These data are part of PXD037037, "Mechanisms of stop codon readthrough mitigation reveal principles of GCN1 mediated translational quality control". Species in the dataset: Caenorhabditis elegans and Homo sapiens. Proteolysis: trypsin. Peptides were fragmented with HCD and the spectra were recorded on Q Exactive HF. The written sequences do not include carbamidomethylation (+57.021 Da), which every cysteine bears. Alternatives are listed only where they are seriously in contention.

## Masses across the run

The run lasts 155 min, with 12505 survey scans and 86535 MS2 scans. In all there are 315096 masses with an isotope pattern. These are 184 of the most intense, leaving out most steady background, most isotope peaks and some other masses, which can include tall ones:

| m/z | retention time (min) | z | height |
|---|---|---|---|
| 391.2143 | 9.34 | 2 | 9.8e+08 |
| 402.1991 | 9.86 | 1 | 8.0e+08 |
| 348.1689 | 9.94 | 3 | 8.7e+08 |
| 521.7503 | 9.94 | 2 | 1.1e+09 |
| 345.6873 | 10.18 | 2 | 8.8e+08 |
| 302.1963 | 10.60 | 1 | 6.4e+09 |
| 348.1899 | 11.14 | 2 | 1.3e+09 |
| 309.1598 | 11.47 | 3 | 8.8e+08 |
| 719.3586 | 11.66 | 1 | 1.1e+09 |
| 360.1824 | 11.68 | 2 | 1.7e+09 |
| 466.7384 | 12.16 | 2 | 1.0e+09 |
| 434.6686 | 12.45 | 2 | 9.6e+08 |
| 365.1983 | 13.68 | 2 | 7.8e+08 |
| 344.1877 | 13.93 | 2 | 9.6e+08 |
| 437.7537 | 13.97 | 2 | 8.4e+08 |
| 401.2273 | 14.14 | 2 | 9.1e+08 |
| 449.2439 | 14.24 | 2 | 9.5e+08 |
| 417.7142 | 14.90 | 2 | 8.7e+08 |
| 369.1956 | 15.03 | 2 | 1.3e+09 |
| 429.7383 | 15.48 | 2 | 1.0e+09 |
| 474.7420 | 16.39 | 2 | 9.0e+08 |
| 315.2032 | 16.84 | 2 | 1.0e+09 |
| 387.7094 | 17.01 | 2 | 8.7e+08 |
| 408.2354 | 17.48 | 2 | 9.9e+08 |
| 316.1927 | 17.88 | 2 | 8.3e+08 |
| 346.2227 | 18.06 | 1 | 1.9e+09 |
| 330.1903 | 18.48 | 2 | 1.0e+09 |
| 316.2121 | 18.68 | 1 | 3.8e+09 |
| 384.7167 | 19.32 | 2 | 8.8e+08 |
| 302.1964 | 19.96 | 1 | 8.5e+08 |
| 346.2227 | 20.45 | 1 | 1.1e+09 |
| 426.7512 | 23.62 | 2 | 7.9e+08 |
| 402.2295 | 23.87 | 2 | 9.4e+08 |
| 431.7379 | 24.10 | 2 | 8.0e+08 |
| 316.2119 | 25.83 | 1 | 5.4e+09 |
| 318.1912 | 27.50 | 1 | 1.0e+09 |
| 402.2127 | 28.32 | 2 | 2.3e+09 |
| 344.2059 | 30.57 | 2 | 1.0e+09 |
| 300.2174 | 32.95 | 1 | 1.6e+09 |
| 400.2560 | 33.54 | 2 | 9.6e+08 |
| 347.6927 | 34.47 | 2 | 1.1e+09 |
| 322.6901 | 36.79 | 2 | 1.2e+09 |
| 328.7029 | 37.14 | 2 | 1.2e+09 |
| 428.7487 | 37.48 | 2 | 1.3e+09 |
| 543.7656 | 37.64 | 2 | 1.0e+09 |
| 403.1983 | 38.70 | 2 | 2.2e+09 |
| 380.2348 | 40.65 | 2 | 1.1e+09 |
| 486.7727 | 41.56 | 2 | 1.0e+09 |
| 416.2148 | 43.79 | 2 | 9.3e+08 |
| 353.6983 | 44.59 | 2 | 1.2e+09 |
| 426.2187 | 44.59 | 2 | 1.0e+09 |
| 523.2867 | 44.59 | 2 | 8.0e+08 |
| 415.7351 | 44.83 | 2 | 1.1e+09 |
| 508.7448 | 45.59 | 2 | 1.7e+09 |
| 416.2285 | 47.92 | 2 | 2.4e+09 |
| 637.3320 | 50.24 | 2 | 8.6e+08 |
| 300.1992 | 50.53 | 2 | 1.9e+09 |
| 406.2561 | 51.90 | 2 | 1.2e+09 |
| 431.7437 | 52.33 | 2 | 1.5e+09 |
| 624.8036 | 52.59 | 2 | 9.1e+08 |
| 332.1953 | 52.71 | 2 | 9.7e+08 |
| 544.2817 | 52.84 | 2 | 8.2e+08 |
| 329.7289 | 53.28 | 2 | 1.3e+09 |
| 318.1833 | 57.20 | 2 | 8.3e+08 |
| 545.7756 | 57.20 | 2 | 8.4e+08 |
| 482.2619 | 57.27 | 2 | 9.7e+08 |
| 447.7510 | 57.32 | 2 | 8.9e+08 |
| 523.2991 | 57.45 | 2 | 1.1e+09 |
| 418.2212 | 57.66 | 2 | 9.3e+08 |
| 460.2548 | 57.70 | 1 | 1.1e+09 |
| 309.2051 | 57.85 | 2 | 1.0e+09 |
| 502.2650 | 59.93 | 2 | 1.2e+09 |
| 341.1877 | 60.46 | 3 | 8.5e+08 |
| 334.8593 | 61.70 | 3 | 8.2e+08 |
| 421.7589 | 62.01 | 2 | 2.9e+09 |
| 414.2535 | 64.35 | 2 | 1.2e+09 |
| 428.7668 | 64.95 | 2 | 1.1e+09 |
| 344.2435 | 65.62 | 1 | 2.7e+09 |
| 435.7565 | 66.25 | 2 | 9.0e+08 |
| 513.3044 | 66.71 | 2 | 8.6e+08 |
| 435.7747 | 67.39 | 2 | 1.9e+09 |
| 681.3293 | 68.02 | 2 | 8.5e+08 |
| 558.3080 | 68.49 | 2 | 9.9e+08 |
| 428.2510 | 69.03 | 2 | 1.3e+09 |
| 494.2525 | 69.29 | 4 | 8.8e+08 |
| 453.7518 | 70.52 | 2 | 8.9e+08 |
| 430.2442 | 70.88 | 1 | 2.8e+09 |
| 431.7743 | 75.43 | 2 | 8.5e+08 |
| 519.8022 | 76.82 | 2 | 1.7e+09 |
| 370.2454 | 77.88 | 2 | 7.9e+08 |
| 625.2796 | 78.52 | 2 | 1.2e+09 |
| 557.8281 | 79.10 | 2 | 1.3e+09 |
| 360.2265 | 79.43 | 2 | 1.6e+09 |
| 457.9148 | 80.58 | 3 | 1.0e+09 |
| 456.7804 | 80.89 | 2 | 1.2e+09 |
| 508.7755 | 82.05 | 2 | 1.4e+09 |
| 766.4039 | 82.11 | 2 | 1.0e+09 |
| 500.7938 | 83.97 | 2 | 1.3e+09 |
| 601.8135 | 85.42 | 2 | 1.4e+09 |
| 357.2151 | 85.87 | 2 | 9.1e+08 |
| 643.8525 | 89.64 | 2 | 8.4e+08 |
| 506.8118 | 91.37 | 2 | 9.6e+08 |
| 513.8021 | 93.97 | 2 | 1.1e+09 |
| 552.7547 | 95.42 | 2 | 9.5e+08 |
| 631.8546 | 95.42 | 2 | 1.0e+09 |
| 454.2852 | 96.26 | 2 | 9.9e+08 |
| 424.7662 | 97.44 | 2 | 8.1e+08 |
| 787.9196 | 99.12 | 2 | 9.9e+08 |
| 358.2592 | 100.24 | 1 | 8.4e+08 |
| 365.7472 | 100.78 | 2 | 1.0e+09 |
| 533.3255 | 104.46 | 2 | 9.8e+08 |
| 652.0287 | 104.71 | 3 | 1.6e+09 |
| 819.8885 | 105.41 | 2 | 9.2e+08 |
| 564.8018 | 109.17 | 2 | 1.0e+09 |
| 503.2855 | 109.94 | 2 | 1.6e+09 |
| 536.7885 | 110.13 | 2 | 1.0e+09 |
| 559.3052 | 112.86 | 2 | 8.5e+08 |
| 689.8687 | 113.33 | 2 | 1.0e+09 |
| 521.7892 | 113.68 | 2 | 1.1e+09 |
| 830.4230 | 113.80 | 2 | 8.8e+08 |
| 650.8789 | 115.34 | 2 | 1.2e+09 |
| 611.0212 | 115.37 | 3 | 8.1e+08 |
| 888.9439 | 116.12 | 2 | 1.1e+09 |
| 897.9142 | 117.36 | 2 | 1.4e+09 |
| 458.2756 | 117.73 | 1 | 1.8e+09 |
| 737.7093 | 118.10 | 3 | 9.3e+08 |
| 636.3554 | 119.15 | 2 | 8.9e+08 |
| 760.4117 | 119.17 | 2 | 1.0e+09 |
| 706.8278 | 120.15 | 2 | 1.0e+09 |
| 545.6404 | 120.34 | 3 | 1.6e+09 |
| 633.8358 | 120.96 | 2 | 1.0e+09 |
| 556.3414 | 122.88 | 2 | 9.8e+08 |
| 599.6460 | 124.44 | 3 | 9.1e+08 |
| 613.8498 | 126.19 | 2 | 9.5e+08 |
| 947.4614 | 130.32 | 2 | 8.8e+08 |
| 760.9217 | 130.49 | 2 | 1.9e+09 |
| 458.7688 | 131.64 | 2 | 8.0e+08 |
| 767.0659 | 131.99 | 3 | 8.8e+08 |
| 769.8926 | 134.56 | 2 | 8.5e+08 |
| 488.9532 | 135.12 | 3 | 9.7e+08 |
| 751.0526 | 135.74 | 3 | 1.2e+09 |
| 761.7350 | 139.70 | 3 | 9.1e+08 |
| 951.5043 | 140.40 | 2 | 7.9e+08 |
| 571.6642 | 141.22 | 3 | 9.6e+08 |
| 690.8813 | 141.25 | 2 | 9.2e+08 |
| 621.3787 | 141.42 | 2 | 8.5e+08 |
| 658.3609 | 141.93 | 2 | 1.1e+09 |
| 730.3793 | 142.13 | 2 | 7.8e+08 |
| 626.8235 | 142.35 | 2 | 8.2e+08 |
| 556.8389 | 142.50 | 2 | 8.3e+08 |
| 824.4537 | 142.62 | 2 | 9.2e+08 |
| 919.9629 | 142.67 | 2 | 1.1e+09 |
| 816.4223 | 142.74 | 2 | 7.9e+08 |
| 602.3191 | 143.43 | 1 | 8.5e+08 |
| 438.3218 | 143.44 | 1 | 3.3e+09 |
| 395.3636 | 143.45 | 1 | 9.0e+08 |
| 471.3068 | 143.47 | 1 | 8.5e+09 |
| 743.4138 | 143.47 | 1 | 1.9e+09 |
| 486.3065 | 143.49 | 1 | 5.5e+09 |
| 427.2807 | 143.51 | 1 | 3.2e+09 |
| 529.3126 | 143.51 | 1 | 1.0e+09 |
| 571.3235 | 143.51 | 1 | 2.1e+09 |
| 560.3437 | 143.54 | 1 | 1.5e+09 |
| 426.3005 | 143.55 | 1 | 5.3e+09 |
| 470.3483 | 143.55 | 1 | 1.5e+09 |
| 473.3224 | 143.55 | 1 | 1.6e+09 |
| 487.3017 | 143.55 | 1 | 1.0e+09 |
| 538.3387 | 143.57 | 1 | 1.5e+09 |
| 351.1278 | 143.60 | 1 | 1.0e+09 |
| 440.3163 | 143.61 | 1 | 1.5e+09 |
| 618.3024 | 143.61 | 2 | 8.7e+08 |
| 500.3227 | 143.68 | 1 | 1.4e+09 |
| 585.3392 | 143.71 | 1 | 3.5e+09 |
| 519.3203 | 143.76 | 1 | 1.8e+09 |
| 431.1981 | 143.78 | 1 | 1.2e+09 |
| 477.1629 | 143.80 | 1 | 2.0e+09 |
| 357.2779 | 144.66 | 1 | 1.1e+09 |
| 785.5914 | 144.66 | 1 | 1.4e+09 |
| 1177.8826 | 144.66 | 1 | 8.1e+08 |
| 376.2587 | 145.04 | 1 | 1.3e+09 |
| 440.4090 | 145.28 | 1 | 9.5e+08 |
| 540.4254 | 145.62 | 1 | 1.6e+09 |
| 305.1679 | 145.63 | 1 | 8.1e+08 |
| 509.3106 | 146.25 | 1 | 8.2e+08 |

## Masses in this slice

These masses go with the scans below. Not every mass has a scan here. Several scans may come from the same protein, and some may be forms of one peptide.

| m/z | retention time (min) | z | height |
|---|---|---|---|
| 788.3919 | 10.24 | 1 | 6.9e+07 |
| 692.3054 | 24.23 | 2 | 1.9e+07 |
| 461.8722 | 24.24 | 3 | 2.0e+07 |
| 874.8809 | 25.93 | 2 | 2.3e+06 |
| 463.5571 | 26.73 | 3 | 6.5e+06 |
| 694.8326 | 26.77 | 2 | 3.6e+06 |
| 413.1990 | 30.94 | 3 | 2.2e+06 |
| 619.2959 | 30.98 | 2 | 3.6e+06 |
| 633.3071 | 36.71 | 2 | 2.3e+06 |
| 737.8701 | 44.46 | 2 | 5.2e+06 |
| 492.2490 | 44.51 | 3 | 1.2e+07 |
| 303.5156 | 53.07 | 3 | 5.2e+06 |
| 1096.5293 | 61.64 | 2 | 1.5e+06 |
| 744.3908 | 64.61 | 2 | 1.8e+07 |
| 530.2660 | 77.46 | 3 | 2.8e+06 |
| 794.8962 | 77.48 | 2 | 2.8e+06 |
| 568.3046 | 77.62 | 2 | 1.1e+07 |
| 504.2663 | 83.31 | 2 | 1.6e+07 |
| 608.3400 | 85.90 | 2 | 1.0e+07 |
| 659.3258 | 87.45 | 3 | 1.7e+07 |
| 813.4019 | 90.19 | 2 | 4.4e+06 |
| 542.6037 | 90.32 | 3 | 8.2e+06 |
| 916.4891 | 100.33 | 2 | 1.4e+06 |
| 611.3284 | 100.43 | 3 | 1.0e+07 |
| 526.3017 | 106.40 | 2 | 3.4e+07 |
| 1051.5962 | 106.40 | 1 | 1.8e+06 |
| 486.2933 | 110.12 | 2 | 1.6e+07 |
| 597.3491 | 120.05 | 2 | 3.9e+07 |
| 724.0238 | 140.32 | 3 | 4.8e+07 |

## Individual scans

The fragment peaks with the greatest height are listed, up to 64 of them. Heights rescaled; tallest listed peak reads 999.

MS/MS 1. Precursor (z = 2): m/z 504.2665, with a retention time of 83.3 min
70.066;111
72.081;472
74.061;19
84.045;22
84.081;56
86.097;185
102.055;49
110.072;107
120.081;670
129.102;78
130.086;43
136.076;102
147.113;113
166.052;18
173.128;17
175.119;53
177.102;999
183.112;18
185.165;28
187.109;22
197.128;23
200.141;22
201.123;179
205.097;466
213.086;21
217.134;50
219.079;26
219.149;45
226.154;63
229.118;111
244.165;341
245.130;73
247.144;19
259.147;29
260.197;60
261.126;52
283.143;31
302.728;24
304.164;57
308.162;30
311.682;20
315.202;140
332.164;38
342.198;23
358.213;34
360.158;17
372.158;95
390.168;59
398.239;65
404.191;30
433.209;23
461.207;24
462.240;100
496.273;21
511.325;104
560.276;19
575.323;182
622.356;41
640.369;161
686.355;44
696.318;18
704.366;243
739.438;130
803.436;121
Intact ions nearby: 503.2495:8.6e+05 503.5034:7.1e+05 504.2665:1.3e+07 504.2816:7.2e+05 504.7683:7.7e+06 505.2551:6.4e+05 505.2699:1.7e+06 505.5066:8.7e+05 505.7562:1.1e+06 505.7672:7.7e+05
Annotation:
* 147.113 = y1 +K
* 244.165 = y2 +P
* 315.202 = y3 +A
* 462.240 = y4 +M[Oxidation]
* 575.323 = y5 +I
* 704.366 = y6 +E
* 803.436 = y7 +V
* 205.097 = b2 +GF
* 304.164 = b3 +V
* 433.209 = b4 +E
* 129.102 = y1-H2O
* 130.086 = y1-NH3
* 226.154 = y2-H2O
* 398.239 = y4-CH4SO
* 511.325 = y5-CH4SO
* 640.369 = y6-CH4SO
* 686.355 = y6-H2O
* 739.438 = y7-CH4SO
* 177.102 = a2
* 201.123 = internal VE-CO
* 219.079 = internal M[Oxidation]A
* 219.149 = internal FV-CO
* 229.118 = internal VE
* 247.144 = internal FV
* 261.126 = internal IM[Oxidation]
* 332.164 = internal IM[Oxidation]A
* 372.158 = internal EIM[Oxidation]-H2O
* 390.168 = internal EIM[Oxidation]
* 461.207 = internal EIM[Oxidation]A
* 70.066 = Imm-P
* 72.081 = Imm-V
* 84.045 = Imm-E-H2O
* 84.081 = Imm-K-NH3
* 86.097 = Imm-L/I
* 102.055 = Imm-E
* 120.081 = Imm-F
Proposed peptides:
1. GFVEIM[Oxidation]APK	0.99
Source protein: Aspartate--tRNA ligase, cytoplasmic (dars-1, Q03577)

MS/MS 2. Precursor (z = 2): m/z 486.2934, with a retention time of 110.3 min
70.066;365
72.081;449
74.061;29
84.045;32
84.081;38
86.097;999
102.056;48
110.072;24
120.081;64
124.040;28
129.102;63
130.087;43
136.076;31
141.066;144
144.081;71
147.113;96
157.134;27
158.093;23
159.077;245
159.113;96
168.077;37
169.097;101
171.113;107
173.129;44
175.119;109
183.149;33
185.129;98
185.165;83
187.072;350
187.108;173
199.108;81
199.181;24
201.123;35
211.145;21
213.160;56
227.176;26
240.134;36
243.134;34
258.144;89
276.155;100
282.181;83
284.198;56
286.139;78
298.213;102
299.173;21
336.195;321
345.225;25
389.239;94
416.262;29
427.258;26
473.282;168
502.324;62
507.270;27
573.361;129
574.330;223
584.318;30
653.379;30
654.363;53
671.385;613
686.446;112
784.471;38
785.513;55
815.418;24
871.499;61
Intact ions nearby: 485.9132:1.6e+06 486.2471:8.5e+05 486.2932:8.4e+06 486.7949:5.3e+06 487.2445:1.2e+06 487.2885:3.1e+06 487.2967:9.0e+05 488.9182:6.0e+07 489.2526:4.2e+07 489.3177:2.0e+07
Annotation:
* 147.113 = y1 +K
* 276.155 = y2 +E
* 389.239 = y3 +L
* 502.324 = y4 +L
* 573.361 = y5 +A
* 686.446 = y6 +L
* 785.513 = y7 +V
* 187.072 = b2 +GE
* 286.139 = b3 +V
* 129.102 = y1-H2O
* 130.087 = y1-NH3
* 159.077 = a2
* 258.144 = a3
* 157.134 = internal LA-CO
* 185.129 = internal LA
* 185.165 = internal VL-CO
* 199.181 = internal LL-CO
* 213.160 = internal VL
* 227.176 = internal LL
* 243.134 = internal LE
* 284.198 = internal VLA
* 298.213 = internal LAL
* 427.258 = internal ALLE
* 72.081 = Imm-V
* 84.045 = Imm-E-H2O
* 84.081 = Imm-K-NH3
* 86.097 = Imm-L/I
* 102.056 = Imm-E
Proposed peptides:
1. GEVLALLEK	0.99
Source protein: Spectrin beta chain (sma-1, G5EFW3)

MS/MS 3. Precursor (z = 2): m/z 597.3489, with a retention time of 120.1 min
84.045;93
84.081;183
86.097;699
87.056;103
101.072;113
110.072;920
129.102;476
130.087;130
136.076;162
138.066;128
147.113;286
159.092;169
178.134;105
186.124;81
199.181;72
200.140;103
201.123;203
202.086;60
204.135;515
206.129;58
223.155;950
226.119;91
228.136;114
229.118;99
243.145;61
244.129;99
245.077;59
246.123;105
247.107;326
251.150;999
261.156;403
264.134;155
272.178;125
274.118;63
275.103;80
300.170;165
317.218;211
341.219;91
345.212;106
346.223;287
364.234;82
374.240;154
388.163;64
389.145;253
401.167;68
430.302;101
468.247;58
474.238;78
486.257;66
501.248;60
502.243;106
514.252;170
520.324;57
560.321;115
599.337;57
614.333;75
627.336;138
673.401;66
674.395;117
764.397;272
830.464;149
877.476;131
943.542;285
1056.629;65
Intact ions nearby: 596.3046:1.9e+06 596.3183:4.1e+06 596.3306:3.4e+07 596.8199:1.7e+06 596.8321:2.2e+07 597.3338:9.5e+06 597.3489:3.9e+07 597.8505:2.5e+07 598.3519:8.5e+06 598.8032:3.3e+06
Annotation:
* 147.113 = y1 +K
* 204.135 = y2 +G
* 317.218 = y3 +L
* 430.302 = y4 +L
* 830.464 = y8
* 943.542 = y9 +I
* 1056.629 = y10 +L
* 251.150 = b2 +HL
* 364.234 = b3 +I
* 520.324 = b5 +GV
* 764.397 = b7 +ED
* 877.476 = b8 +L
* 129.102 = y1-H2O
* 130.087 = y1-NH3
* 186.124 = y2-H2O
* 346.223 = b3-H2O
* 223.155 = a2
* 201.123 = internal VE-CO
* 229.118 = internal VE
* 245.077 = internal ED
* 401.167 = internal GVED
* 84.045 = Imm-E-H2O
* 84.081 = Imm-K-NH3
* 86.097 = Imm-L/I
* 110.072 = Imm-H
Proposed peptides:
1. HLIGVEDLLGK	0.99
Source protein: Spectrin beta chain (sma-1, G5EFW3)

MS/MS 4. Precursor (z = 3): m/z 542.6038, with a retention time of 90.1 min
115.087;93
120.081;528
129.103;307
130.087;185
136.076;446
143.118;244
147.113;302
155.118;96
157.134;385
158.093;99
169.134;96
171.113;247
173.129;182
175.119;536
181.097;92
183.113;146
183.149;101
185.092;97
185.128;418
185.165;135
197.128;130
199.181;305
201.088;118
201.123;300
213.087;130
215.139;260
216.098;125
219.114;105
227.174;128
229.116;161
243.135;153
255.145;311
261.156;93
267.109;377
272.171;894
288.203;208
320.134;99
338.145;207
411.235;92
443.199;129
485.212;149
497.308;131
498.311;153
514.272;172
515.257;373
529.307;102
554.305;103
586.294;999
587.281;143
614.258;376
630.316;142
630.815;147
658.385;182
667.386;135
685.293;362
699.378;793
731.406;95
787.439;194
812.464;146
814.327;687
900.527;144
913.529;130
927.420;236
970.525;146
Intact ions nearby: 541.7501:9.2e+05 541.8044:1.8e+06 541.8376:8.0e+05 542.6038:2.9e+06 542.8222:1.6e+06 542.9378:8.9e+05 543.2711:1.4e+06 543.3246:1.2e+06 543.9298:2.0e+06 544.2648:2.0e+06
Annotation:
* 175.119 = y1 +R
* 272.171 = y2 +P
* 515.257 = y4 +NE
* 586.294 = y5 +A
* 699.378 = y6 +I
* 812.464 = y7 +I
* 267.109 = b2 +HE
* 338.145 = b3 +A
* 485.212 = b4 +F
* 614.258 = b5 +E
* 685.293 = b6 +A
* 927.420 = b8 +EI
* 158.093 = y1-NH3
* 255.145 = y2-NH3
* 320.134 = b3-H2O
* 157.134 = internal IA-CO
* 185.128 = internal IA
* 199.181 = internal II-CO
* 201.088 = internal EA
* 215.139 = internal EI-CO
* 219.114 = internal AF
* 227.174 = internal II
* 243.135 = internal EI
* 120.081 = Imm-F
Proposed peptides:
1. HEAFEAEIIANEPR	0.99
Source protein: Spectrin beta chain (sma-1, G5EFW3)

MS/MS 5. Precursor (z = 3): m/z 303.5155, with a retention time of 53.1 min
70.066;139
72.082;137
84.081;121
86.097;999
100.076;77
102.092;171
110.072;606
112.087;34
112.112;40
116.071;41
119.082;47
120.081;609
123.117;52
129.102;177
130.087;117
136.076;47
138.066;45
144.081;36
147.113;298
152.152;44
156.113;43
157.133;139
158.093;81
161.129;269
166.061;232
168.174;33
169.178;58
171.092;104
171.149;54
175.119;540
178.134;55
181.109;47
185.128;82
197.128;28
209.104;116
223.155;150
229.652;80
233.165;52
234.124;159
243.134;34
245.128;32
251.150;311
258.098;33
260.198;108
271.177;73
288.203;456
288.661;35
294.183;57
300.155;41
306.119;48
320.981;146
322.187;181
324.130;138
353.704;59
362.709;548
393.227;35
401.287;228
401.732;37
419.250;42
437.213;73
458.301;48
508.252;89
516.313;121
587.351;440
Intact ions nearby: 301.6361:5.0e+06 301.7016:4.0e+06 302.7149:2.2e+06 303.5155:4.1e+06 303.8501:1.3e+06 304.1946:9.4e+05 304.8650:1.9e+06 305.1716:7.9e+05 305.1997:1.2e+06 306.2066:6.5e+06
Annotation:
* 175.119 = y1 +R
* 288.203 = y2 +L
* 401.287 = y3 +L
* 516.313 = y4 +D
* 587.351 = y5 +A
* 294.183 = y5^2+
* 362.709 = y6^2+ +H
* 419.250 = y7^2+ +L
* 185.128 = b2 +AL
* 322.187 = b3 +H
* 393.227 = b4 +A
* 508.252 = b5 +D
* 158.093 = y1-NH3
* 271.177 = y2-NH3
* 353.704 = y6-H2O^2+
* 157.133 = a2
* 181.109 = internal HA-CO
* 209.104 = internal HA
* 223.155 = internal LH-CO
* 251.150 = internal LH
* 300.155 = internal ADL
* 324.130 = internal HAD
* 437.213 = internal LHAD
* 86.097 = Imm-L/I
* 110.072 = Imm-H
* 112.087 = Imm-R-NH3
Proposed peptides:
1. ALHADLLR	0.99
Source protein: Spectrin beta chain (sma-1, G5EFW3)

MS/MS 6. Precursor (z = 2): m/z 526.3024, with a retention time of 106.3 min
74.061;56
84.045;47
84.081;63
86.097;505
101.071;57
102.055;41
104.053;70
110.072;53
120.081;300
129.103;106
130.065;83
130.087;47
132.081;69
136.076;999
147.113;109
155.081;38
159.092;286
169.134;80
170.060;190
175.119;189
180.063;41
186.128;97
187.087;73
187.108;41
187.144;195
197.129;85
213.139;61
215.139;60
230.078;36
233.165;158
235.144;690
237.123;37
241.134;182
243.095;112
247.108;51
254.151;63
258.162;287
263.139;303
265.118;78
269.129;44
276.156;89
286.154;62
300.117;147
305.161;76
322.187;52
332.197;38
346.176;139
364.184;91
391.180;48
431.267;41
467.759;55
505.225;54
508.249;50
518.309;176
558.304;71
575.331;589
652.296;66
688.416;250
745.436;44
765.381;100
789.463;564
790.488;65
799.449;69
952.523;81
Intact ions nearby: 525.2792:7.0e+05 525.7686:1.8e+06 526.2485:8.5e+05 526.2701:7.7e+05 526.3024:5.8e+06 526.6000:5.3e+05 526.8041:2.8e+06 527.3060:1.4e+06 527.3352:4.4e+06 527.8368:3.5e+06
Annotation:
* 175.119 = y1 +R
* 322.187 = y2 +F
* 518.309 = y4 +PV
* 575.331 = y5 +G
* 688.416 = y6 +I
* 789.463 = y7 +T
* 952.523 = y8 +Y
* 263.139 = b2 +VY
* 364.184 = b3 +T
* 305.161 = y2-NH3
* 558.304 = y5-NH3
* 467.759 = y8-H2O^2+
* 346.176 = b3-H2O
* 235.144 = a2
* 155.081 = internal GP
* 169.134 = internal PV-CO
* 187.144 = internal TI-CO
* 197.129 = internal PV
* 215.139 = internal TI
* 237.123 = internal YT-CO
* 247.108 = internal YT-H2O
* 254.151 = internal GPV
* 265.118 = internal YT
* 74.061 = Imm-T
* 86.097 = Imm-L/I
* 120.081 = Imm-F
* 136.076 = Imm-Y
Proposed peptides:
1. VYTIGPVFR	0.99
Source protein: Aspartate--tRNA ligase, cytoplasmic (dars-1, Q03577)

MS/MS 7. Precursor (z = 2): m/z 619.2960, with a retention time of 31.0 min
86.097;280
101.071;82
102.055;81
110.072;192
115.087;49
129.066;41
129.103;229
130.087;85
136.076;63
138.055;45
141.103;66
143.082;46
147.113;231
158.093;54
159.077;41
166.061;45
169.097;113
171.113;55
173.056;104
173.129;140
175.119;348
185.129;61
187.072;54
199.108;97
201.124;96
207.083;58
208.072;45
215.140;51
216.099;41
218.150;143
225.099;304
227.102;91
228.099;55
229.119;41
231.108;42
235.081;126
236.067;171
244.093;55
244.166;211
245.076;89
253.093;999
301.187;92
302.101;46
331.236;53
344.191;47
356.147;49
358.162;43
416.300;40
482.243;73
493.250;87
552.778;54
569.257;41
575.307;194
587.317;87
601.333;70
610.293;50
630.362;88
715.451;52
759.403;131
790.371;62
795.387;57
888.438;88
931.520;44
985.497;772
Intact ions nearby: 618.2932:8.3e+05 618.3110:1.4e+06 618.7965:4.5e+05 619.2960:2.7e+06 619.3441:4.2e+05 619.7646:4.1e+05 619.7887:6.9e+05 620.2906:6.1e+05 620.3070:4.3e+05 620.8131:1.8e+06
Annotation:
* 175.119 = y1 +R
* 630.362 = y6
* 759.403 = y7 +E
* 888.438 = y8 +E
* 985.497 = y9 +P
* 493.250 = y9^2+
* 253.093 = b2 +DH
* 158.093 = y1-NH3
* 552.778 = y10-H2O^2+
* 235.081 = b2-H2O
* 225.099 = a2
* 610.293 = prec-H2O^2+
* 115.087 = internal AA-CO
* 143.082 = internal AA
* 185.129 = internal AI
* 199.108 = internal PE-CO
* 227.102 = internal PE
* 356.147 = internal PEE
* 569.257 = internal PEEAAA
* 86.097 = Imm-L/I
* 102.055 = Imm-E
* 110.072 = Imm-H
Proposed peptides:
1. DHPEEAAAIER	0.99
Source protein: Spectrin beta chain (sma-1, G5EFW3)

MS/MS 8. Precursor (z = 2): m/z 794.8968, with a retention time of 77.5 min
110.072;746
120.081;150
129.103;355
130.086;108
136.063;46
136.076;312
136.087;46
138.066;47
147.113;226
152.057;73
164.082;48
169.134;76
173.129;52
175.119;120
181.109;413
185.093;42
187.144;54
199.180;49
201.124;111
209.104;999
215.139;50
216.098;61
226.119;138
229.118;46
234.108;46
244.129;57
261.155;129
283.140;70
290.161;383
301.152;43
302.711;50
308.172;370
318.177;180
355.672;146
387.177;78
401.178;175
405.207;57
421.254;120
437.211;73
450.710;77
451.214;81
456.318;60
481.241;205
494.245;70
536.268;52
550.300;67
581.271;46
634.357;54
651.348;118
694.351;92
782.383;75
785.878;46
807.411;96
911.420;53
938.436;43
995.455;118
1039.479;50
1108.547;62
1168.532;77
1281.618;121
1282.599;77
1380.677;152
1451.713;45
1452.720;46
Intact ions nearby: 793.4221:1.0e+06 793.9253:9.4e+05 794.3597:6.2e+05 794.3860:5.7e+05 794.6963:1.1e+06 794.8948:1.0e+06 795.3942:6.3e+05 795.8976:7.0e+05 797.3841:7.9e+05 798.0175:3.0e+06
Annotation:
* 147.113 = y1 +K
* 261.155 = y2 +N
* 318.177 = y3 +G
* 481.241 = y4 +Y
* 651.348 = y6 +GL
* 782.383 = y7 +M
* 911.420 = y8 +E
* 1039.479 = y9 +Q
* 1168.532 = y10 +E
* 1281.618 = y11 +L
* 1380.677 = y12 +V
* 1451.713 = y13 +A
* 209.104 = b2 +HA
* 308.172 = b3 +V
* 421.254 = b4 +L
* 550.300 = b5 +E
* 807.411 = b7 +QE
* 938.436 = b8 +M
* 995.455 = b9 +G
* 1108.547 = b10 +L
* 129.103 = y1-H2O
* 130.086 = y1-NH3
* 244.129 = y2-NH3
* 301.152 = y3-NH3
* 290.161 = b3-H2O
* 181.109 = a2
* 785.878 = prec-H2O^2+
* 110.072 = Imm-H
* 136.076 = Imm-Y
* 1452.720 = y13 M+1
Proposed peptides:
1. HAVLEQEMGLYGNK	0.99
Source protein: Spectrin beta chain (sma-1, G5EFW3)

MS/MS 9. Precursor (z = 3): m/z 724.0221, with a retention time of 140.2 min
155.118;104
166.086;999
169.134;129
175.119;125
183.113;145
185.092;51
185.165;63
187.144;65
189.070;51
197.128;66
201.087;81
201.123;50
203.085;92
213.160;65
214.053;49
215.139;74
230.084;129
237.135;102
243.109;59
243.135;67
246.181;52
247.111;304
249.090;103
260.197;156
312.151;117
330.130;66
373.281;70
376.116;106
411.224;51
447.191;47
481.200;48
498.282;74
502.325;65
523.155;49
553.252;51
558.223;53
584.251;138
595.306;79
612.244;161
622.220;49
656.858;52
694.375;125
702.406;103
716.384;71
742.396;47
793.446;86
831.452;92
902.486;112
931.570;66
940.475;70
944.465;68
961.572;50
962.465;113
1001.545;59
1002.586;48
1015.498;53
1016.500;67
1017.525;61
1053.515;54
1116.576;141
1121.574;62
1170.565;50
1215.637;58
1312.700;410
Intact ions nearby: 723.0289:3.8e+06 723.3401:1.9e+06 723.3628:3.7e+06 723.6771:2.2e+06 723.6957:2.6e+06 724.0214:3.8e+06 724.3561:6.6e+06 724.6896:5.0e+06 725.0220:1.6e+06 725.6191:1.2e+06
Annotation:
* 260.197 = y2 +LK
* 373.281 = y3 +L
* 187.144 = y3^2+
* 502.325 = y4 +E
* 702.406 = y6 +AE
* 831.452 = y7 +E
* 902.486 = y8 +A
* 1001.545 = y9 +V
* 1116.576 = y10 +D
* 1215.637 = y11 +V
* 1312.700 = y12 +P
* 656.858 = y12^2+
* 962.465 = y17^2+
* 247.111 = b2 +VM[Oxidation]
* 622.220 = b5 +MED
* 716.384 = y13-H2O^2+
* 183.113 = b2-CH4SO
* 558.223 = b5-CH4SO
* 330.130 = internal EAE
* 376.116 = internal MED
* 411.224 = internal PVDV
* 523.155 = internal M[Oxidation]MED
Proposed peptides:
1. VM[Oxidation]MEDVHPVDVAEAEELLK	0.99
Source protein: Spectrin beta chain (sma-1, G5EFW3)

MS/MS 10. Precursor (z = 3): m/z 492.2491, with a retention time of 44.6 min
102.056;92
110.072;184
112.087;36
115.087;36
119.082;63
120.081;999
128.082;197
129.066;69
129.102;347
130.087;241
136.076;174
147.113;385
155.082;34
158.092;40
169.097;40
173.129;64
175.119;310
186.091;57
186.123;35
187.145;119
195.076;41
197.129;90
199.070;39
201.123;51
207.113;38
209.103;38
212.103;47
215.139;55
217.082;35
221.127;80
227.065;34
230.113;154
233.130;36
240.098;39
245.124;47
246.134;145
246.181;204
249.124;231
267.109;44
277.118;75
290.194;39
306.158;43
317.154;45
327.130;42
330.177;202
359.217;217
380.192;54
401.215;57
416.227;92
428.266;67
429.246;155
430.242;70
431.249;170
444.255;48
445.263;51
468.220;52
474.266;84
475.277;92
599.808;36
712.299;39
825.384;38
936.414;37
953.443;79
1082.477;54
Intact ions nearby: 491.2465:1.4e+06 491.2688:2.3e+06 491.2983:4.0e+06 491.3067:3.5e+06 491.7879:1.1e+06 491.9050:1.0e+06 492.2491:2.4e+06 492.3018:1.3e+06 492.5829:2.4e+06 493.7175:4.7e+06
Annotation:
* 147.113 = y1 +K
* 246.181 = y2 +V
* 599.808 = y10^2+
* 277.118 = b2 +FE
* 129.102 = y1-H2O
* 130.087 = y1-NH3
* 249.124 = a2
* 327.130 = internal PND
* 102.056 = Imm-E
* 112.087 = Imm-R-NH3
* 120.081 = Imm-F
Proposed peptides:
1. FEQLDRNPNDVK	0.90
Source protein: Spectrin beta chain (sma-1, G5EFW3)

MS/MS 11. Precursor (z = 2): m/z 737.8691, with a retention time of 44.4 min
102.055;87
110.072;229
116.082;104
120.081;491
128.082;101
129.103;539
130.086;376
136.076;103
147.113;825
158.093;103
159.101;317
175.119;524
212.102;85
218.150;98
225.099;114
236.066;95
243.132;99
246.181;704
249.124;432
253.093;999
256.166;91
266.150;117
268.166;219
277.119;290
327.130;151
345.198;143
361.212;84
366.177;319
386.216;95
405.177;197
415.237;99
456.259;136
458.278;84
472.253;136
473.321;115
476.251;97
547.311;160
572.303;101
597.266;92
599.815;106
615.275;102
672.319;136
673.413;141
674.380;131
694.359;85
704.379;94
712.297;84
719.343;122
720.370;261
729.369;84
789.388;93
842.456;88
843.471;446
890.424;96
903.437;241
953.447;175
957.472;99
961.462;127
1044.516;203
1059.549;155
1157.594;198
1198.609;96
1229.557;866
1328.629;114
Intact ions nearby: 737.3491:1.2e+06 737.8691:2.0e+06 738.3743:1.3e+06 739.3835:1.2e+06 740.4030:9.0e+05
The same neutral mass as scan 10, in a different charge state and at about the same time. Recurring here: that scan's b2, y1, y2 and y10^2+.
Annotation:
* 147.113 = y1 +K
* 246.181 = y2 +V
* 361.212 = y3 +D
* 572.303 = y5 +PN
* 842.456 = y7 +RN
* 957.472 = y8 +D
* 1198.609 = y10 +QL
* 599.815 = y10^2+
* 277.119 = b2 +FE
* 405.177 = b3 +Q
* 789.388 = b6 +LDR
* 903.437 = b7 +N
* 1229.557 = b10 +PND
* 615.275 = b10^2+
* 1328.629 = b11 +V
* 129.103 = y1-H2O
* 130.086 = y1-NH3
* 249.124 = a2
* 327.130 = internal PND
* 102.055 = Imm-E
* 120.081 = Imm-F
Proposed peptides:
1. FEQLDRNPNDVK	0.99
Source protein: Spectrin beta chain (sma-1, G5EFW3)

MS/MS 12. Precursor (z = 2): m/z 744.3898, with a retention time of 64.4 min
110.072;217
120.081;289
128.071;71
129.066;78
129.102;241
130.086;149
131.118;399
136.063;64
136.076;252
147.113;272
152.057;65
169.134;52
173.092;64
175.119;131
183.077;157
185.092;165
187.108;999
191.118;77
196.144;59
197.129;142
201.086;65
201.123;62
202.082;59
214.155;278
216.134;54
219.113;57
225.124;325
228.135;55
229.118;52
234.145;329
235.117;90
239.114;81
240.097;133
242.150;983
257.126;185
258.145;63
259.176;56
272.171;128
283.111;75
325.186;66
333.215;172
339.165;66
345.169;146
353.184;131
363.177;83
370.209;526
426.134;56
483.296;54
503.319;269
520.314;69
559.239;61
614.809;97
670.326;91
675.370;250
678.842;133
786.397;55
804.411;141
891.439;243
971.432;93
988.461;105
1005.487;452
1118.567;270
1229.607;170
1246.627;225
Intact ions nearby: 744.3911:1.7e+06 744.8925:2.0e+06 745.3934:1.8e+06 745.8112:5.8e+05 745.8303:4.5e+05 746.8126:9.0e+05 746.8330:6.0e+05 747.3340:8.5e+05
Annotation:
* 147.113 = y1 +K
* 234.145 = y2 +S
* 333.215 = y3 +V
* 503.319 = y5 +GL
* 675.370 = y7 +GD
* 804.411 = y8 +E
* 891.439 = y9 +S
* 1005.487 = y10 +N
* 1118.567 = y11 +I
* 1246.627 = y12 +Q
* 242.150 = b2 +IQ
* 370.209 = b3 +Q
* 483.296 = b4 +I
* 129.102 = y1-H2O
* 130.086 = y1-NH3
* 216.134 = y2-H2O
* 786.397 = y8-H2O
* 988.461 = y10-NH3
* 1229.607 = y12-NH3
* 614.809 = y12-H2O^2+
* 678.842 = y13-H2O^2+
* 225.124 = b2-NH3
* 353.184 = b3-NH3
* 214.155 = a2
* 187.108 = internal VS
* 202.082 = internal NS
* 228.135 = internal IN
* 257.126 = internal QQ
Proposed peptides:
1. IQQINSEGDGLVSK	0.99
Source protein: Spectrin beta chain (sma-1, G5EFW3)

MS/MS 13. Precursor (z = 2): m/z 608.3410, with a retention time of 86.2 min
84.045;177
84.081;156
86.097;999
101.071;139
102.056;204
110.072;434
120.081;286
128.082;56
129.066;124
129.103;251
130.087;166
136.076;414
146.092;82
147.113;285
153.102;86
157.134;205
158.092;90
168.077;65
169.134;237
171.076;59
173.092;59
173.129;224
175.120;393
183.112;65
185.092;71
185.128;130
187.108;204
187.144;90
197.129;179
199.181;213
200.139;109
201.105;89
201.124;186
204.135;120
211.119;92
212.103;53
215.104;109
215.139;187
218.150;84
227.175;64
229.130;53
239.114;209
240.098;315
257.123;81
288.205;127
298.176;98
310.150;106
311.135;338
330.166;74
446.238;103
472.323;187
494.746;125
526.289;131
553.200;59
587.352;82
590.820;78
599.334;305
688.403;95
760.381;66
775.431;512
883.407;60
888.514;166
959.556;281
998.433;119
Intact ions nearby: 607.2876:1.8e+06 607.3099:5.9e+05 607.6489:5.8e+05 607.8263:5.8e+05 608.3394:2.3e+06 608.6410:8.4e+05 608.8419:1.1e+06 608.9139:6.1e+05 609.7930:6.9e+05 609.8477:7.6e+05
Annotation:
* 175.120 = y1 +R
* 472.323 = y4 +ILA
* 587.352 = y5 +D
* 688.403 = y6 +T
* 775.431 = y7 +S
* 888.514 = y8 +I
* 959.556 = y9 +A
* 257.123 = b2 +QQ
* 158.092 = y1-NH3
* 239.114 = b2-H2O
* 240.098 = b2-NH3
* 310.150 = b3-H2O
* 311.135 = b3-NH3
* 101.071 = a1
* 229.130 = a2
* 599.334 = prec-H2O^2+
* 330.166 = internal TDI
* 84.045 = Imm-Q-NH3
* 86.097 = Imm-L/I
Proposed peptides:
1. QQAISTDILAR	0.99
Source protein: Spectrin beta chain (sma-1, G5EFW3)

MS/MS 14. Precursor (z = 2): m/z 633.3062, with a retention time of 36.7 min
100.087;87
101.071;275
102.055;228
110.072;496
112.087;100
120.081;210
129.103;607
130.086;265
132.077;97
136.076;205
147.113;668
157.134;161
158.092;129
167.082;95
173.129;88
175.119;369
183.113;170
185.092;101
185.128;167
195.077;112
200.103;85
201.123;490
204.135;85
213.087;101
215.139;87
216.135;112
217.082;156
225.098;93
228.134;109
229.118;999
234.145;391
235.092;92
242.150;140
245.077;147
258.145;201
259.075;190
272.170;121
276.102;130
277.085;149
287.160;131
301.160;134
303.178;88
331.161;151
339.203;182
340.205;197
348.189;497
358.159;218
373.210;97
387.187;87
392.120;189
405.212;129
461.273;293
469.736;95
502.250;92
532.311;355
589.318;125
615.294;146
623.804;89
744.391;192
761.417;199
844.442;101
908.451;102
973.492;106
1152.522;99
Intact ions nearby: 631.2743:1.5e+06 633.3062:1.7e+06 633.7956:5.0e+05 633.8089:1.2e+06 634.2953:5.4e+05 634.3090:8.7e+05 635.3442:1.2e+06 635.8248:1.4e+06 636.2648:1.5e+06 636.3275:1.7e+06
Annotation:
* 147.113 = y1 +K
* 234.145 = y2 +S
* 348.189 = y3 +N
* 461.273 = y4 +L
* 532.311 = y5 +A
* 761.417 = y7 +QT
* 908.451 = y8 +M[Oxidation]
* 1152.522 = y10 +DE
* 229.118 = b2 +LD
* 358.159 = b3 +E
* 129.103 = y1-H2O
* 130.086 = y1-NH3
* 216.135 = y2-H2O
* 331.161 = y3-NH3
* 258.145 = y5-NH3^2+
* 744.391 = y7-NH3
* 973.492 = y9-CH4SO
* 201.123 = a2
* 157.134 = internal AL-CO
* 185.128 = internal AL
* 217.082 = internal DE-CO
* 228.134 = internal LN
* 245.077 = internal DE
* 259.075 = internal EM[Oxidation]-H2O
* 276.102 = internal M[Oxidation]Q
* 277.085 = internal EM[Oxidation]
* 101.071 = Imm-Q
* 102.055 = Imm-E
Proposed peptides:
1. LDEM[Oxidation]QTALNSK	0.99
Source protein: Spectrin beta chain (sma-1, G5EFW3)

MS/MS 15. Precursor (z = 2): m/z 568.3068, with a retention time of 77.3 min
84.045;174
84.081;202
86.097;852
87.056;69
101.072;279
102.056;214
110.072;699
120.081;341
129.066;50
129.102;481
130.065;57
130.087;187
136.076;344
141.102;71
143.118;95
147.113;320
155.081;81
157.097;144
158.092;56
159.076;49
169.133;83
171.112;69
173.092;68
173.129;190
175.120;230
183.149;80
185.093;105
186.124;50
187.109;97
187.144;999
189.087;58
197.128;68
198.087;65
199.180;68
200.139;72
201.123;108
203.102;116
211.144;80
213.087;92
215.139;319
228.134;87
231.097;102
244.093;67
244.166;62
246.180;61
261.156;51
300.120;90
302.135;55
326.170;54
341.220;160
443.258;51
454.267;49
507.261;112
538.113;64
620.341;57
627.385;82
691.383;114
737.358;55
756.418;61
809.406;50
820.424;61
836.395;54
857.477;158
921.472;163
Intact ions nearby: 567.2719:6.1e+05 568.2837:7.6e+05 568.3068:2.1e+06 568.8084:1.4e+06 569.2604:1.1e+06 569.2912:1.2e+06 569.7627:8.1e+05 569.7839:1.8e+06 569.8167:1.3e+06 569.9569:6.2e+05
Annotation:
* 147.113 = y1 +K
* 246.180 = y2 +V
* 507.261 = y4 +NM[Oxidation]
* 620.341 = y5 +L
* 691.383 = y6 +A
* 820.424 = y7 +E
* 921.472 = y8 +T
* 215.139 = b2 +TL
* 129.102 = y1-H2O
* 130.087 = y1-NH3
* 627.385 = y6-CH4SO
* 857.477 = y8-CH4SO
* 197.128 = b2-H2O
* 187.144 = a2
* 302.135 = internal TEA
* 84.045 = Imm-E-H2O
* 84.081 = Imm-K-NH3
* 86.097 = Imm-L/I
* 87.056 = Imm-N
* 102.056 = Imm-E
Proposed peptides:
1. TLTEALNM[Oxidation]VK	0.99
Source protein: Spectrin beta chain (sma-1, G5EFW3)

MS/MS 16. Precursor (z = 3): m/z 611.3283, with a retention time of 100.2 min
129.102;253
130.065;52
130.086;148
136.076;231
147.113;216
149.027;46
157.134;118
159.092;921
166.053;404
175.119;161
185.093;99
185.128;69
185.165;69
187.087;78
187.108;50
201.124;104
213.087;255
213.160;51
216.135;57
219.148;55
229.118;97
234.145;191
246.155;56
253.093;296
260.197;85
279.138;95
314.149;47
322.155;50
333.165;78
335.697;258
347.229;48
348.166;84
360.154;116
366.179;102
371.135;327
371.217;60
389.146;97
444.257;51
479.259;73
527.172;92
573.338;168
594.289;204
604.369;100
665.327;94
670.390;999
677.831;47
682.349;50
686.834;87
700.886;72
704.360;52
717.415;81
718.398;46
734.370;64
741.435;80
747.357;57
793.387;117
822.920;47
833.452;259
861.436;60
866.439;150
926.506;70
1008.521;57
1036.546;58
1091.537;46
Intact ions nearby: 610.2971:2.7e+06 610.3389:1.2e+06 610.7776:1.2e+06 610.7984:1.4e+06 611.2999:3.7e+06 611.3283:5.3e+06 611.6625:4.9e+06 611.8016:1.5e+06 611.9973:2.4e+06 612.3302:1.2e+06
Annotation:
* 147.113 = y1 +K
* 234.145 = y2 +S
* 347.229 = y3 +L
* 604.369 = y6 +GSL
* 371.217 = y7^2+ +H
* 926.506 = y9 +NA
* 253.093 = b2 +HD
* 366.179 = b3 +L
* 479.259 = b4 +L
* 594.289 = b5 +D
* 665.327 = b6 +A
* 333.165 = b6^2+
* 793.387 = b7 +Q
* 686.834 = b13^2+
* 129.102 = y1-H2O
* 130.086 = y1-NH3
* 216.135 = y2-H2O
* 348.166 = b3-H2O
* 677.831 = b13-H2O^2+
* 734.370 = b14-H2O^2+
Proposed peptides:
1. HDLLDAQINAHGSLLSK	0.99
Source protein: Spectrin beta chain (sma-1, G5EFW3)

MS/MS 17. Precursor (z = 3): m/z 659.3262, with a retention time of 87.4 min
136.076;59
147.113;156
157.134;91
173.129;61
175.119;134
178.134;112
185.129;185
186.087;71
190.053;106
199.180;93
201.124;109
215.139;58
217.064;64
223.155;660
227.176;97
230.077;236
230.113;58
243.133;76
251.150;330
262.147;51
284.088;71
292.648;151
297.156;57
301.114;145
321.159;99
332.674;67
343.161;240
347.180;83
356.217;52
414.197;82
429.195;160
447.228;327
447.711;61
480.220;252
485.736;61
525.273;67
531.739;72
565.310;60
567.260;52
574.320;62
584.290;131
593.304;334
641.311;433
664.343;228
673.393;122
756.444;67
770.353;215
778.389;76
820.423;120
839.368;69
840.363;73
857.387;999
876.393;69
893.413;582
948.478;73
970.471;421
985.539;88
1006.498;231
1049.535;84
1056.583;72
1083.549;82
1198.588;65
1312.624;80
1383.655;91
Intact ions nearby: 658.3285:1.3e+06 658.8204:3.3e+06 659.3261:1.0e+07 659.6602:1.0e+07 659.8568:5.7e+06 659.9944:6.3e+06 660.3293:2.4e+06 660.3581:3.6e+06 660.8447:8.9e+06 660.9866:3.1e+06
Annotation:
* 175.119 = y1 +R
* 262.147 = y2 +S
* 447.228 = y4 +GQ
* 584.290 = y5 +H
* 292.648 = y5^2+
* 641.311 = y6 +G
* 321.159 = y6^2+
* 770.353 = y7 +E
* 857.387 = y8 +S
* 429.195 = y8^2+
* 970.471 = y9 +I
* 485.736 = y9^2+
* 1083.549 = y10 +L
* 1198.588 = y11 +D
* 1312.624 = y12 +N
* 1383.655 = y13 +A
* 251.150 = b2 +HI
* 480.220 = b4 +ND
* 593.304 = b5 +I
* 297.156 = b5^2+
* 664.343 = b6 +A
* 332.674 = b6^2+
* 778.389 = b7 +N
* 893.413 = b8 +D
* 1006.498 = b9 +L
* 567.260 = y5-NH3
* 839.368 = y8-H2O
* 840.363 = y8-NH3
* 347.180 = b3-H2O
* 876.393 = b8-NH3
* 223.155 = a2
* 565.310 = a5
* 157.134 = internal IA-CO
* 173.129 = internal IS-CO
* 185.129 = internal IA
* 186.087 = internal AN
* 199.180 = internal LI-CO
* 201.124 = internal IS
* 227.176 = internal LI
* 230.077 = internal ND
* 301.114 = internal AND
* 343.161 = internal IND
* 414.197 = internal NDIA
Proposed peptides:
1. HINDIANDLISEGHGQSR	0.99
Source protein: Spectrin beta chain (sma-1, G5EFW3)
Looks chimeric with: VGLTQM[Oxidation]VEQAVK (2+, m/z 659.86): y1 147.113, y5 574.320, y7 820.423, y8 948.478, y9 1049.535

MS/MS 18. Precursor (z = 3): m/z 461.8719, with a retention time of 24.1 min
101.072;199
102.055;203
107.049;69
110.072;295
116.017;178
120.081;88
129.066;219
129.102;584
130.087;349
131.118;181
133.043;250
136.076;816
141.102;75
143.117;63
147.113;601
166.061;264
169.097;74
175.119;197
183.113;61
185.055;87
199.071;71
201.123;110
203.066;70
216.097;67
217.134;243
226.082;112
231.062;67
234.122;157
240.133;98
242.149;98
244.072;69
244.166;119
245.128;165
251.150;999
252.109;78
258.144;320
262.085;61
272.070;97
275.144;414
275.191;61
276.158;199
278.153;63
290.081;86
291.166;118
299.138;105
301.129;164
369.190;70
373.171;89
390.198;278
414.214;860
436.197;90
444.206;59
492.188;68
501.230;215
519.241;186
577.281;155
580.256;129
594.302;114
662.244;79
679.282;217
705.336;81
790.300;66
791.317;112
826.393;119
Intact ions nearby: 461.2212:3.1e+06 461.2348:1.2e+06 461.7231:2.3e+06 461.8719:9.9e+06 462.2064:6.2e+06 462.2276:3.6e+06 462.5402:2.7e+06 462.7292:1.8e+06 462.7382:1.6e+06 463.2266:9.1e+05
Annotation:
* 147.113 = y1 +K
* 276.158 = y2 +E
* 390.198 = y3 +N
* 519.241 = y4 +E
* 251.150 = b2 +IH
* 414.214 = b3 +Y
* 577.281 = b4 +Y
* 705.336 = b5 +Q
* 129.102 = y1-H2O
* 130.087 = y1-NH3
* 258.144 = y2-H2O
* 373.171 = y3-NH3
* 501.230 = y4-H2O
* 662.244 = y5-NH3
* 790.300 = y6-NH3
* 262.085 = internal CE-CO
* 272.070 = internal CE-H2O
* 290.081 = internal CE
* 301.129 = internal HY
* 101.072 = Imm-Q
* 102.055 = Imm-E
* 110.072 = Imm-H
* 133.043 = Imm-C(cam)
* 136.076 = Imm-Y
Proposed peptides:
1. IHYYQCENEK	0.99
Source protein: Protein sleepless (C15H9.9, Q18032)

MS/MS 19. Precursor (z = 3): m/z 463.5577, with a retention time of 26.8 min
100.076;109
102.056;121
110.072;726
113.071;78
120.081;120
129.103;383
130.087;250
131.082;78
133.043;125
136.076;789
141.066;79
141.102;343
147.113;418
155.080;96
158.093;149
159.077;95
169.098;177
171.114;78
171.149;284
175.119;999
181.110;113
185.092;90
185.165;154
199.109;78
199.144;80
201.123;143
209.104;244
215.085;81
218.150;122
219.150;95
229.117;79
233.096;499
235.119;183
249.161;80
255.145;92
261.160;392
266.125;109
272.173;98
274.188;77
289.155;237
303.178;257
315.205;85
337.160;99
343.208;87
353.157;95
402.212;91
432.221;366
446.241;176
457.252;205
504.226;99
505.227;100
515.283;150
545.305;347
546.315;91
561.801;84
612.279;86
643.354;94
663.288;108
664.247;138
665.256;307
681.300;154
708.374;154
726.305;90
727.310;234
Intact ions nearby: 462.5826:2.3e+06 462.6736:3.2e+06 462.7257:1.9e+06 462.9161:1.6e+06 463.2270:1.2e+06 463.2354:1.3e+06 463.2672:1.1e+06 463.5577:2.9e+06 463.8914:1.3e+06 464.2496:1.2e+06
Annotation:
* 175.119 = y1 +R
* 303.178 = y2 +Q
* 432.221 = y3 +E
* 545.305 = y4 +I
* 708.374 = y5 +Y
* 337.160 = b3 +AQH
* 681.300 = b7
* 158.093 = y1-NH3
* 663.288 = b7-H2O
* 102.056 = Imm-E
* 110.072 = Imm-H
* 136.076 = Imm-Y
Proposed peptides:
1. AQHADSAYIEQR	0.99
Source protein: Spectrin beta chain (sma-1, G5EFW3)

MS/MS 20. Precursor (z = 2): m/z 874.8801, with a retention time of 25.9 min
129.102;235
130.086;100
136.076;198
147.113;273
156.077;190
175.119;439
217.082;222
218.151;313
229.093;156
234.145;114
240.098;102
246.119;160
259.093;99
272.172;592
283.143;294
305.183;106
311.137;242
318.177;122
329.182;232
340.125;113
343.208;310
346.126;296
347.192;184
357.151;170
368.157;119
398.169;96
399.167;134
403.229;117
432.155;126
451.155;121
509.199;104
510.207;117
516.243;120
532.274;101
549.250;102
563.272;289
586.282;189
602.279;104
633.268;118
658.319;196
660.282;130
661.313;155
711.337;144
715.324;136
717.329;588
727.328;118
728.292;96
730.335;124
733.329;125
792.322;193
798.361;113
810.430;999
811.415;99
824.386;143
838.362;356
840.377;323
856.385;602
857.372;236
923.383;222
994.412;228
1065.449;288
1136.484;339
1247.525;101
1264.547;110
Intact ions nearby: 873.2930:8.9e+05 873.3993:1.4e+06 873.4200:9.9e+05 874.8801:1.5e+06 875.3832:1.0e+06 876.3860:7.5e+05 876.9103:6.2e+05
Annotation:
* 147.113 = y1 +K
* 234.145 = y2 +S
* 305.183 = y3 +A
* 549.250 = y5 +ED
* 923.383 = y8 +MDQ
* 994.412 = y9 +A
* 1065.449 = y10 +A
* 1136.484 = y11 +A
* 1264.547 = y12 +Q
* 229.093 = b3 +GGN
* 357.151 = b4 +Q
* 129.102 = y1-H2O
* 130.086 = y1-NH3
* 660.282 = y6-NH3
* 1247.525 = y12-NH3
* 340.125 = b4-NH3
Proposed peptides:
1. GGNQQQAAAMDQEDASK	0.99
Source protein: Aspartate--tRNA ligase, cytoplasmic (dars-1, Q03577)

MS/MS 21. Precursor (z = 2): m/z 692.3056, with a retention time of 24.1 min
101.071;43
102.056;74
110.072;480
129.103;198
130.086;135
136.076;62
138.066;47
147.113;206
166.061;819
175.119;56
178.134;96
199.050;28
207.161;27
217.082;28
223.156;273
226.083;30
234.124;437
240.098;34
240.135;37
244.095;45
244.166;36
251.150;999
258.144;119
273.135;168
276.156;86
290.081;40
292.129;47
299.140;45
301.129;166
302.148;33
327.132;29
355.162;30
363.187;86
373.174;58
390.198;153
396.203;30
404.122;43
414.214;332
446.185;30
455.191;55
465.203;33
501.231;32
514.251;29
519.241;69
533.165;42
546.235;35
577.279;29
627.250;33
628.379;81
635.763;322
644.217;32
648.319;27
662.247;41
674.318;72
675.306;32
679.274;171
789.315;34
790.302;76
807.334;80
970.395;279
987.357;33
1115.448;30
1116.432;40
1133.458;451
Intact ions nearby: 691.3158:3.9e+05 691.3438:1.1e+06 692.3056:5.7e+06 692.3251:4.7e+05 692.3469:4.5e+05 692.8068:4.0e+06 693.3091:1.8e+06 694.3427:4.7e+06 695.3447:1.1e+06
Same neutral mass as scan 18, in a different charge state and at about the same time. The peaks in common include scan 18's b2, b3, b4, y1, y2, y3 and y4.
Annotation:
* 147.113 = y1 +K
* 276.156 = y2 +E
* 390.198 = y3 +N
* 519.241 = y4 +E
* 679.274 = y5 +C
* 807.334 = y6 +Q
* 970.395 = y7 +Y
* 1133.458 = y8 +Y
* 635.763 = y9^2+ +H
* 251.150 = b2 +IH
* 414.214 = b3 +Y
* 577.279 = b4 +Y
* 129.103 = y1-H2O
* 130.086 = y1-NH3
* 258.144 = y2-H2O
* 373.174 = y3-NH3
* 501.231 = y4-H2O
* 662.247 = y5-NH3
* 789.315 = y6-H2O
* 790.302 = y6-NH3
* 1115.448 = y8-H2O
* 1116.432 = y8-NH3
* 627.250 = y9-NH3^2+
* 396.203 = b3-H2O
* 223.156 = a2
* 226.083 = internal EN-H2O
* 244.095 = internal EN
* 273.135 = internal HY-CO
* 290.081 = internal CE
* 292.129 = internal YQ
* 299.140 = internal YY-CO
* 301.129 = internal HY
* 327.132 = internal YY
* 404.122 = internal CEN
* 455.191 = internal YYQ
* 533.165 = internal CENE
* 101.071 = Imm-Q
* 102.056 = Imm-E
* 110.072 = Imm-H
* 136.076 = Imm-Y
Proposed peptides:
1. IHYYQCENEK	0.99
Source protein: Protein sleepless (C15H9.9, Q18032)

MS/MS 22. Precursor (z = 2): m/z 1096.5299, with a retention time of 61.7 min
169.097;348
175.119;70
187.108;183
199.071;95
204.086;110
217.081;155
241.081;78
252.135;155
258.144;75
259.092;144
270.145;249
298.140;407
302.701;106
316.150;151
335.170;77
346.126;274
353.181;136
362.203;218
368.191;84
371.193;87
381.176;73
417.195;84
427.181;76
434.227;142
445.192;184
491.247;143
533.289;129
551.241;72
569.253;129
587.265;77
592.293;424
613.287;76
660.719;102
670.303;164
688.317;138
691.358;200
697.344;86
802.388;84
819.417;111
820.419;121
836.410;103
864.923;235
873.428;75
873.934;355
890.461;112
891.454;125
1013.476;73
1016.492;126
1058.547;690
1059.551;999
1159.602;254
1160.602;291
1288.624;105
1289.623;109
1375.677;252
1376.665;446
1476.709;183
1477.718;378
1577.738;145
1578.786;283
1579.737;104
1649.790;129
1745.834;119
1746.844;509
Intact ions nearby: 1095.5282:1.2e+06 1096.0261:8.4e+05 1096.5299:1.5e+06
Annotation: no assignments
Proposed peptides: no confident match

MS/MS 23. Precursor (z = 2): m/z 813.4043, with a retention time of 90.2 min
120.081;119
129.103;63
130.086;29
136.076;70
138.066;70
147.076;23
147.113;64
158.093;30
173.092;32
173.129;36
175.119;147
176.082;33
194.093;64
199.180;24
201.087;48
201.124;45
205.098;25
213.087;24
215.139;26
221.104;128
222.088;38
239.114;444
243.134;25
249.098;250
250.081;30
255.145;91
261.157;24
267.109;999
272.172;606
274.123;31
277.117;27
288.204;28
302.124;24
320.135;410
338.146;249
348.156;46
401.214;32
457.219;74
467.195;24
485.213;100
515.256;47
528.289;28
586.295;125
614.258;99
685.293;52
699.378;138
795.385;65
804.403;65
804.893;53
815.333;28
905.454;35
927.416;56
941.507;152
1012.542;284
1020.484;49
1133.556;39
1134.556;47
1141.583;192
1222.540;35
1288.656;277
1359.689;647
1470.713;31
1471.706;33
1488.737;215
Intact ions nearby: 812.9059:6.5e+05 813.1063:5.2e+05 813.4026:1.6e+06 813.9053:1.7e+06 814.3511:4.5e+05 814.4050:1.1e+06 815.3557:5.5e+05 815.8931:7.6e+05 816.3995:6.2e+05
The same neutral mass as scan 4, in a different charge state and at about the same time. Recurring here: scan 4's b5, b6, b8, y1, y2, y4, y5 and y6.
Annotation:
* 175.119 = y1 +R
* 272.172 = y2 +P
* 401.214 = y3 +E
* 515.256 = y4 +N
* 586.295 = y5 +A
* 699.378 = y6 +I
* 941.507 = y8 +EI
* 1012.542 = y9 +A
* 1141.583 = y10 +E
* 1288.656 = y11 +F
* 1359.689 = y12 +A
* 1488.737 = y13 +E
* 267.109 = b2 +HE
* 338.146 = b3 +A
* 485.213 = b4 +F
* 614.258 = b5 +E
* 685.293 = b6 +A
* 927.416 = b8 +EI
* 158.093 = y1-NH3
* 255.145 = y2-NH3
* 1470.713 = y13-H2O
* 1471.706 = y13-NH3
* 249.098 = b2-H2O
* 320.135 = b3-H2O
* 239.114 = a2
* 457.219 = a4
* 804.893 = prec-NH3^2+
* 173.092 = internal EA-CO
* 201.087 = internal EA
* 215.139 = internal EI-CO
* 243.134 = internal EI
* 277.117 = internal FE
* 348.156 = internal EAF
* 120.081 = Imm-F
Proposed peptides:
1. HEAFEAEIIANEPR	0.99
Source protein: Spectrin beta chain (sma-1, G5EFW3)

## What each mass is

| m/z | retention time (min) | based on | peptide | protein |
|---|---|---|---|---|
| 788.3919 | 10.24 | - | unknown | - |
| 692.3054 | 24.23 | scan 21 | IHYYQCENEK | C15H9.9 |
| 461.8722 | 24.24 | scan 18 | IHYYQCENEK | C15H9.9 |
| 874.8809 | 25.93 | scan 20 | GGNQQQAAAMDQEDASK | dars-1 |
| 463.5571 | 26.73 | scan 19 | AQHADSAYIEQR | sma-1 |
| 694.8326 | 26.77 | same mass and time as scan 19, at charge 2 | AQHADSAYIEQR | sma-1 |
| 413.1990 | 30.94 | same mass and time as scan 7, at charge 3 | DHPEEAAAIER | sma-1 |
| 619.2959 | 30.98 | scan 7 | DHPEEAAAIER | sma-1 |
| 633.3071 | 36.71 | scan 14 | LDEM[Oxidation]QTALNSK | sma-1 |
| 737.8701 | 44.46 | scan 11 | FEQLDRNPNDVK | sma-1 |
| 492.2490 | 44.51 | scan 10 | FEQLDRNPNDVK | sma-1 |
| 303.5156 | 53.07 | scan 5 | ALHADLLR | sma-1 |
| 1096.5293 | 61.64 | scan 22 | unknown | - |
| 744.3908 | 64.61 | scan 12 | IQQINSEGDGLVSK | sma-1 |
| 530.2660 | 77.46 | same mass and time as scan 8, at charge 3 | HAVLEQEMGLYGNK | sma-1 |
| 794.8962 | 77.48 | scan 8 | HAVLEQEMGLYGNK | sma-1 |
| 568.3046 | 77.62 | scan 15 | TLTEALNM[Oxidation]VK | sma-1 |
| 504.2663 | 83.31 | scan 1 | GFVEIM[Oxidation]APK | dars-1 |
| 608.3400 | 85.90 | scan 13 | QQAISTDILAR | sma-1 |
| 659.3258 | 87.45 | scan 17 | HINDIANDLISEGHGQSR | sma-1 |
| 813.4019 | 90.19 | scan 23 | HEAFEAEIIANEPR | sma-1 |
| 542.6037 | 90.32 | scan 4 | HEAFEAEIIANEPR | sma-1 |
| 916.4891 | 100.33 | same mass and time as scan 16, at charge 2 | HDLLDAQINAHGSLLSK | sma-1 |
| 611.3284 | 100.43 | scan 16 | HDLLDAQINAHGSLLSK | sma-1 |
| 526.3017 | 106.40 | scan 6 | VYTIGPVFR | dars-1 |
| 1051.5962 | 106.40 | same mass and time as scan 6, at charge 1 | VYTIGPVFR | dars-1 |
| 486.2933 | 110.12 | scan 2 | GEVLALLEK | sma-1 |
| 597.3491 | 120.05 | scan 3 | HLIGVEDLLGK | sma-1 |
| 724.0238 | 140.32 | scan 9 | VM[Oxidation]MEDVHPVDVAEAEELLK | sma-1 |

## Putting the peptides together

- Scans 1, 6 and 20: 3 peptides of Aspartate--tRNA ligase, cytoplasmic (dars-1, Q03577). These scans cover residues 34-50, 244-252 and 295-303 of its 531 residues.
- Scans 2, 3, 4, 5, 7, 8, 9, 10, 11, 12, 13, 14, 15, 16, 17, 19 and 23: 15 peptides of Spectrin beta chain (sma-1, G5EFW3). These scans cover residues 565-575, 660-687, 947-955, 1094-1111, 1162-1173, 1202-1212, 1219-1226, 1261-1279, 1413-1424, 1493-1520, 1573-1583, 1599-1612 and 1694-1703 of its 4166 residues.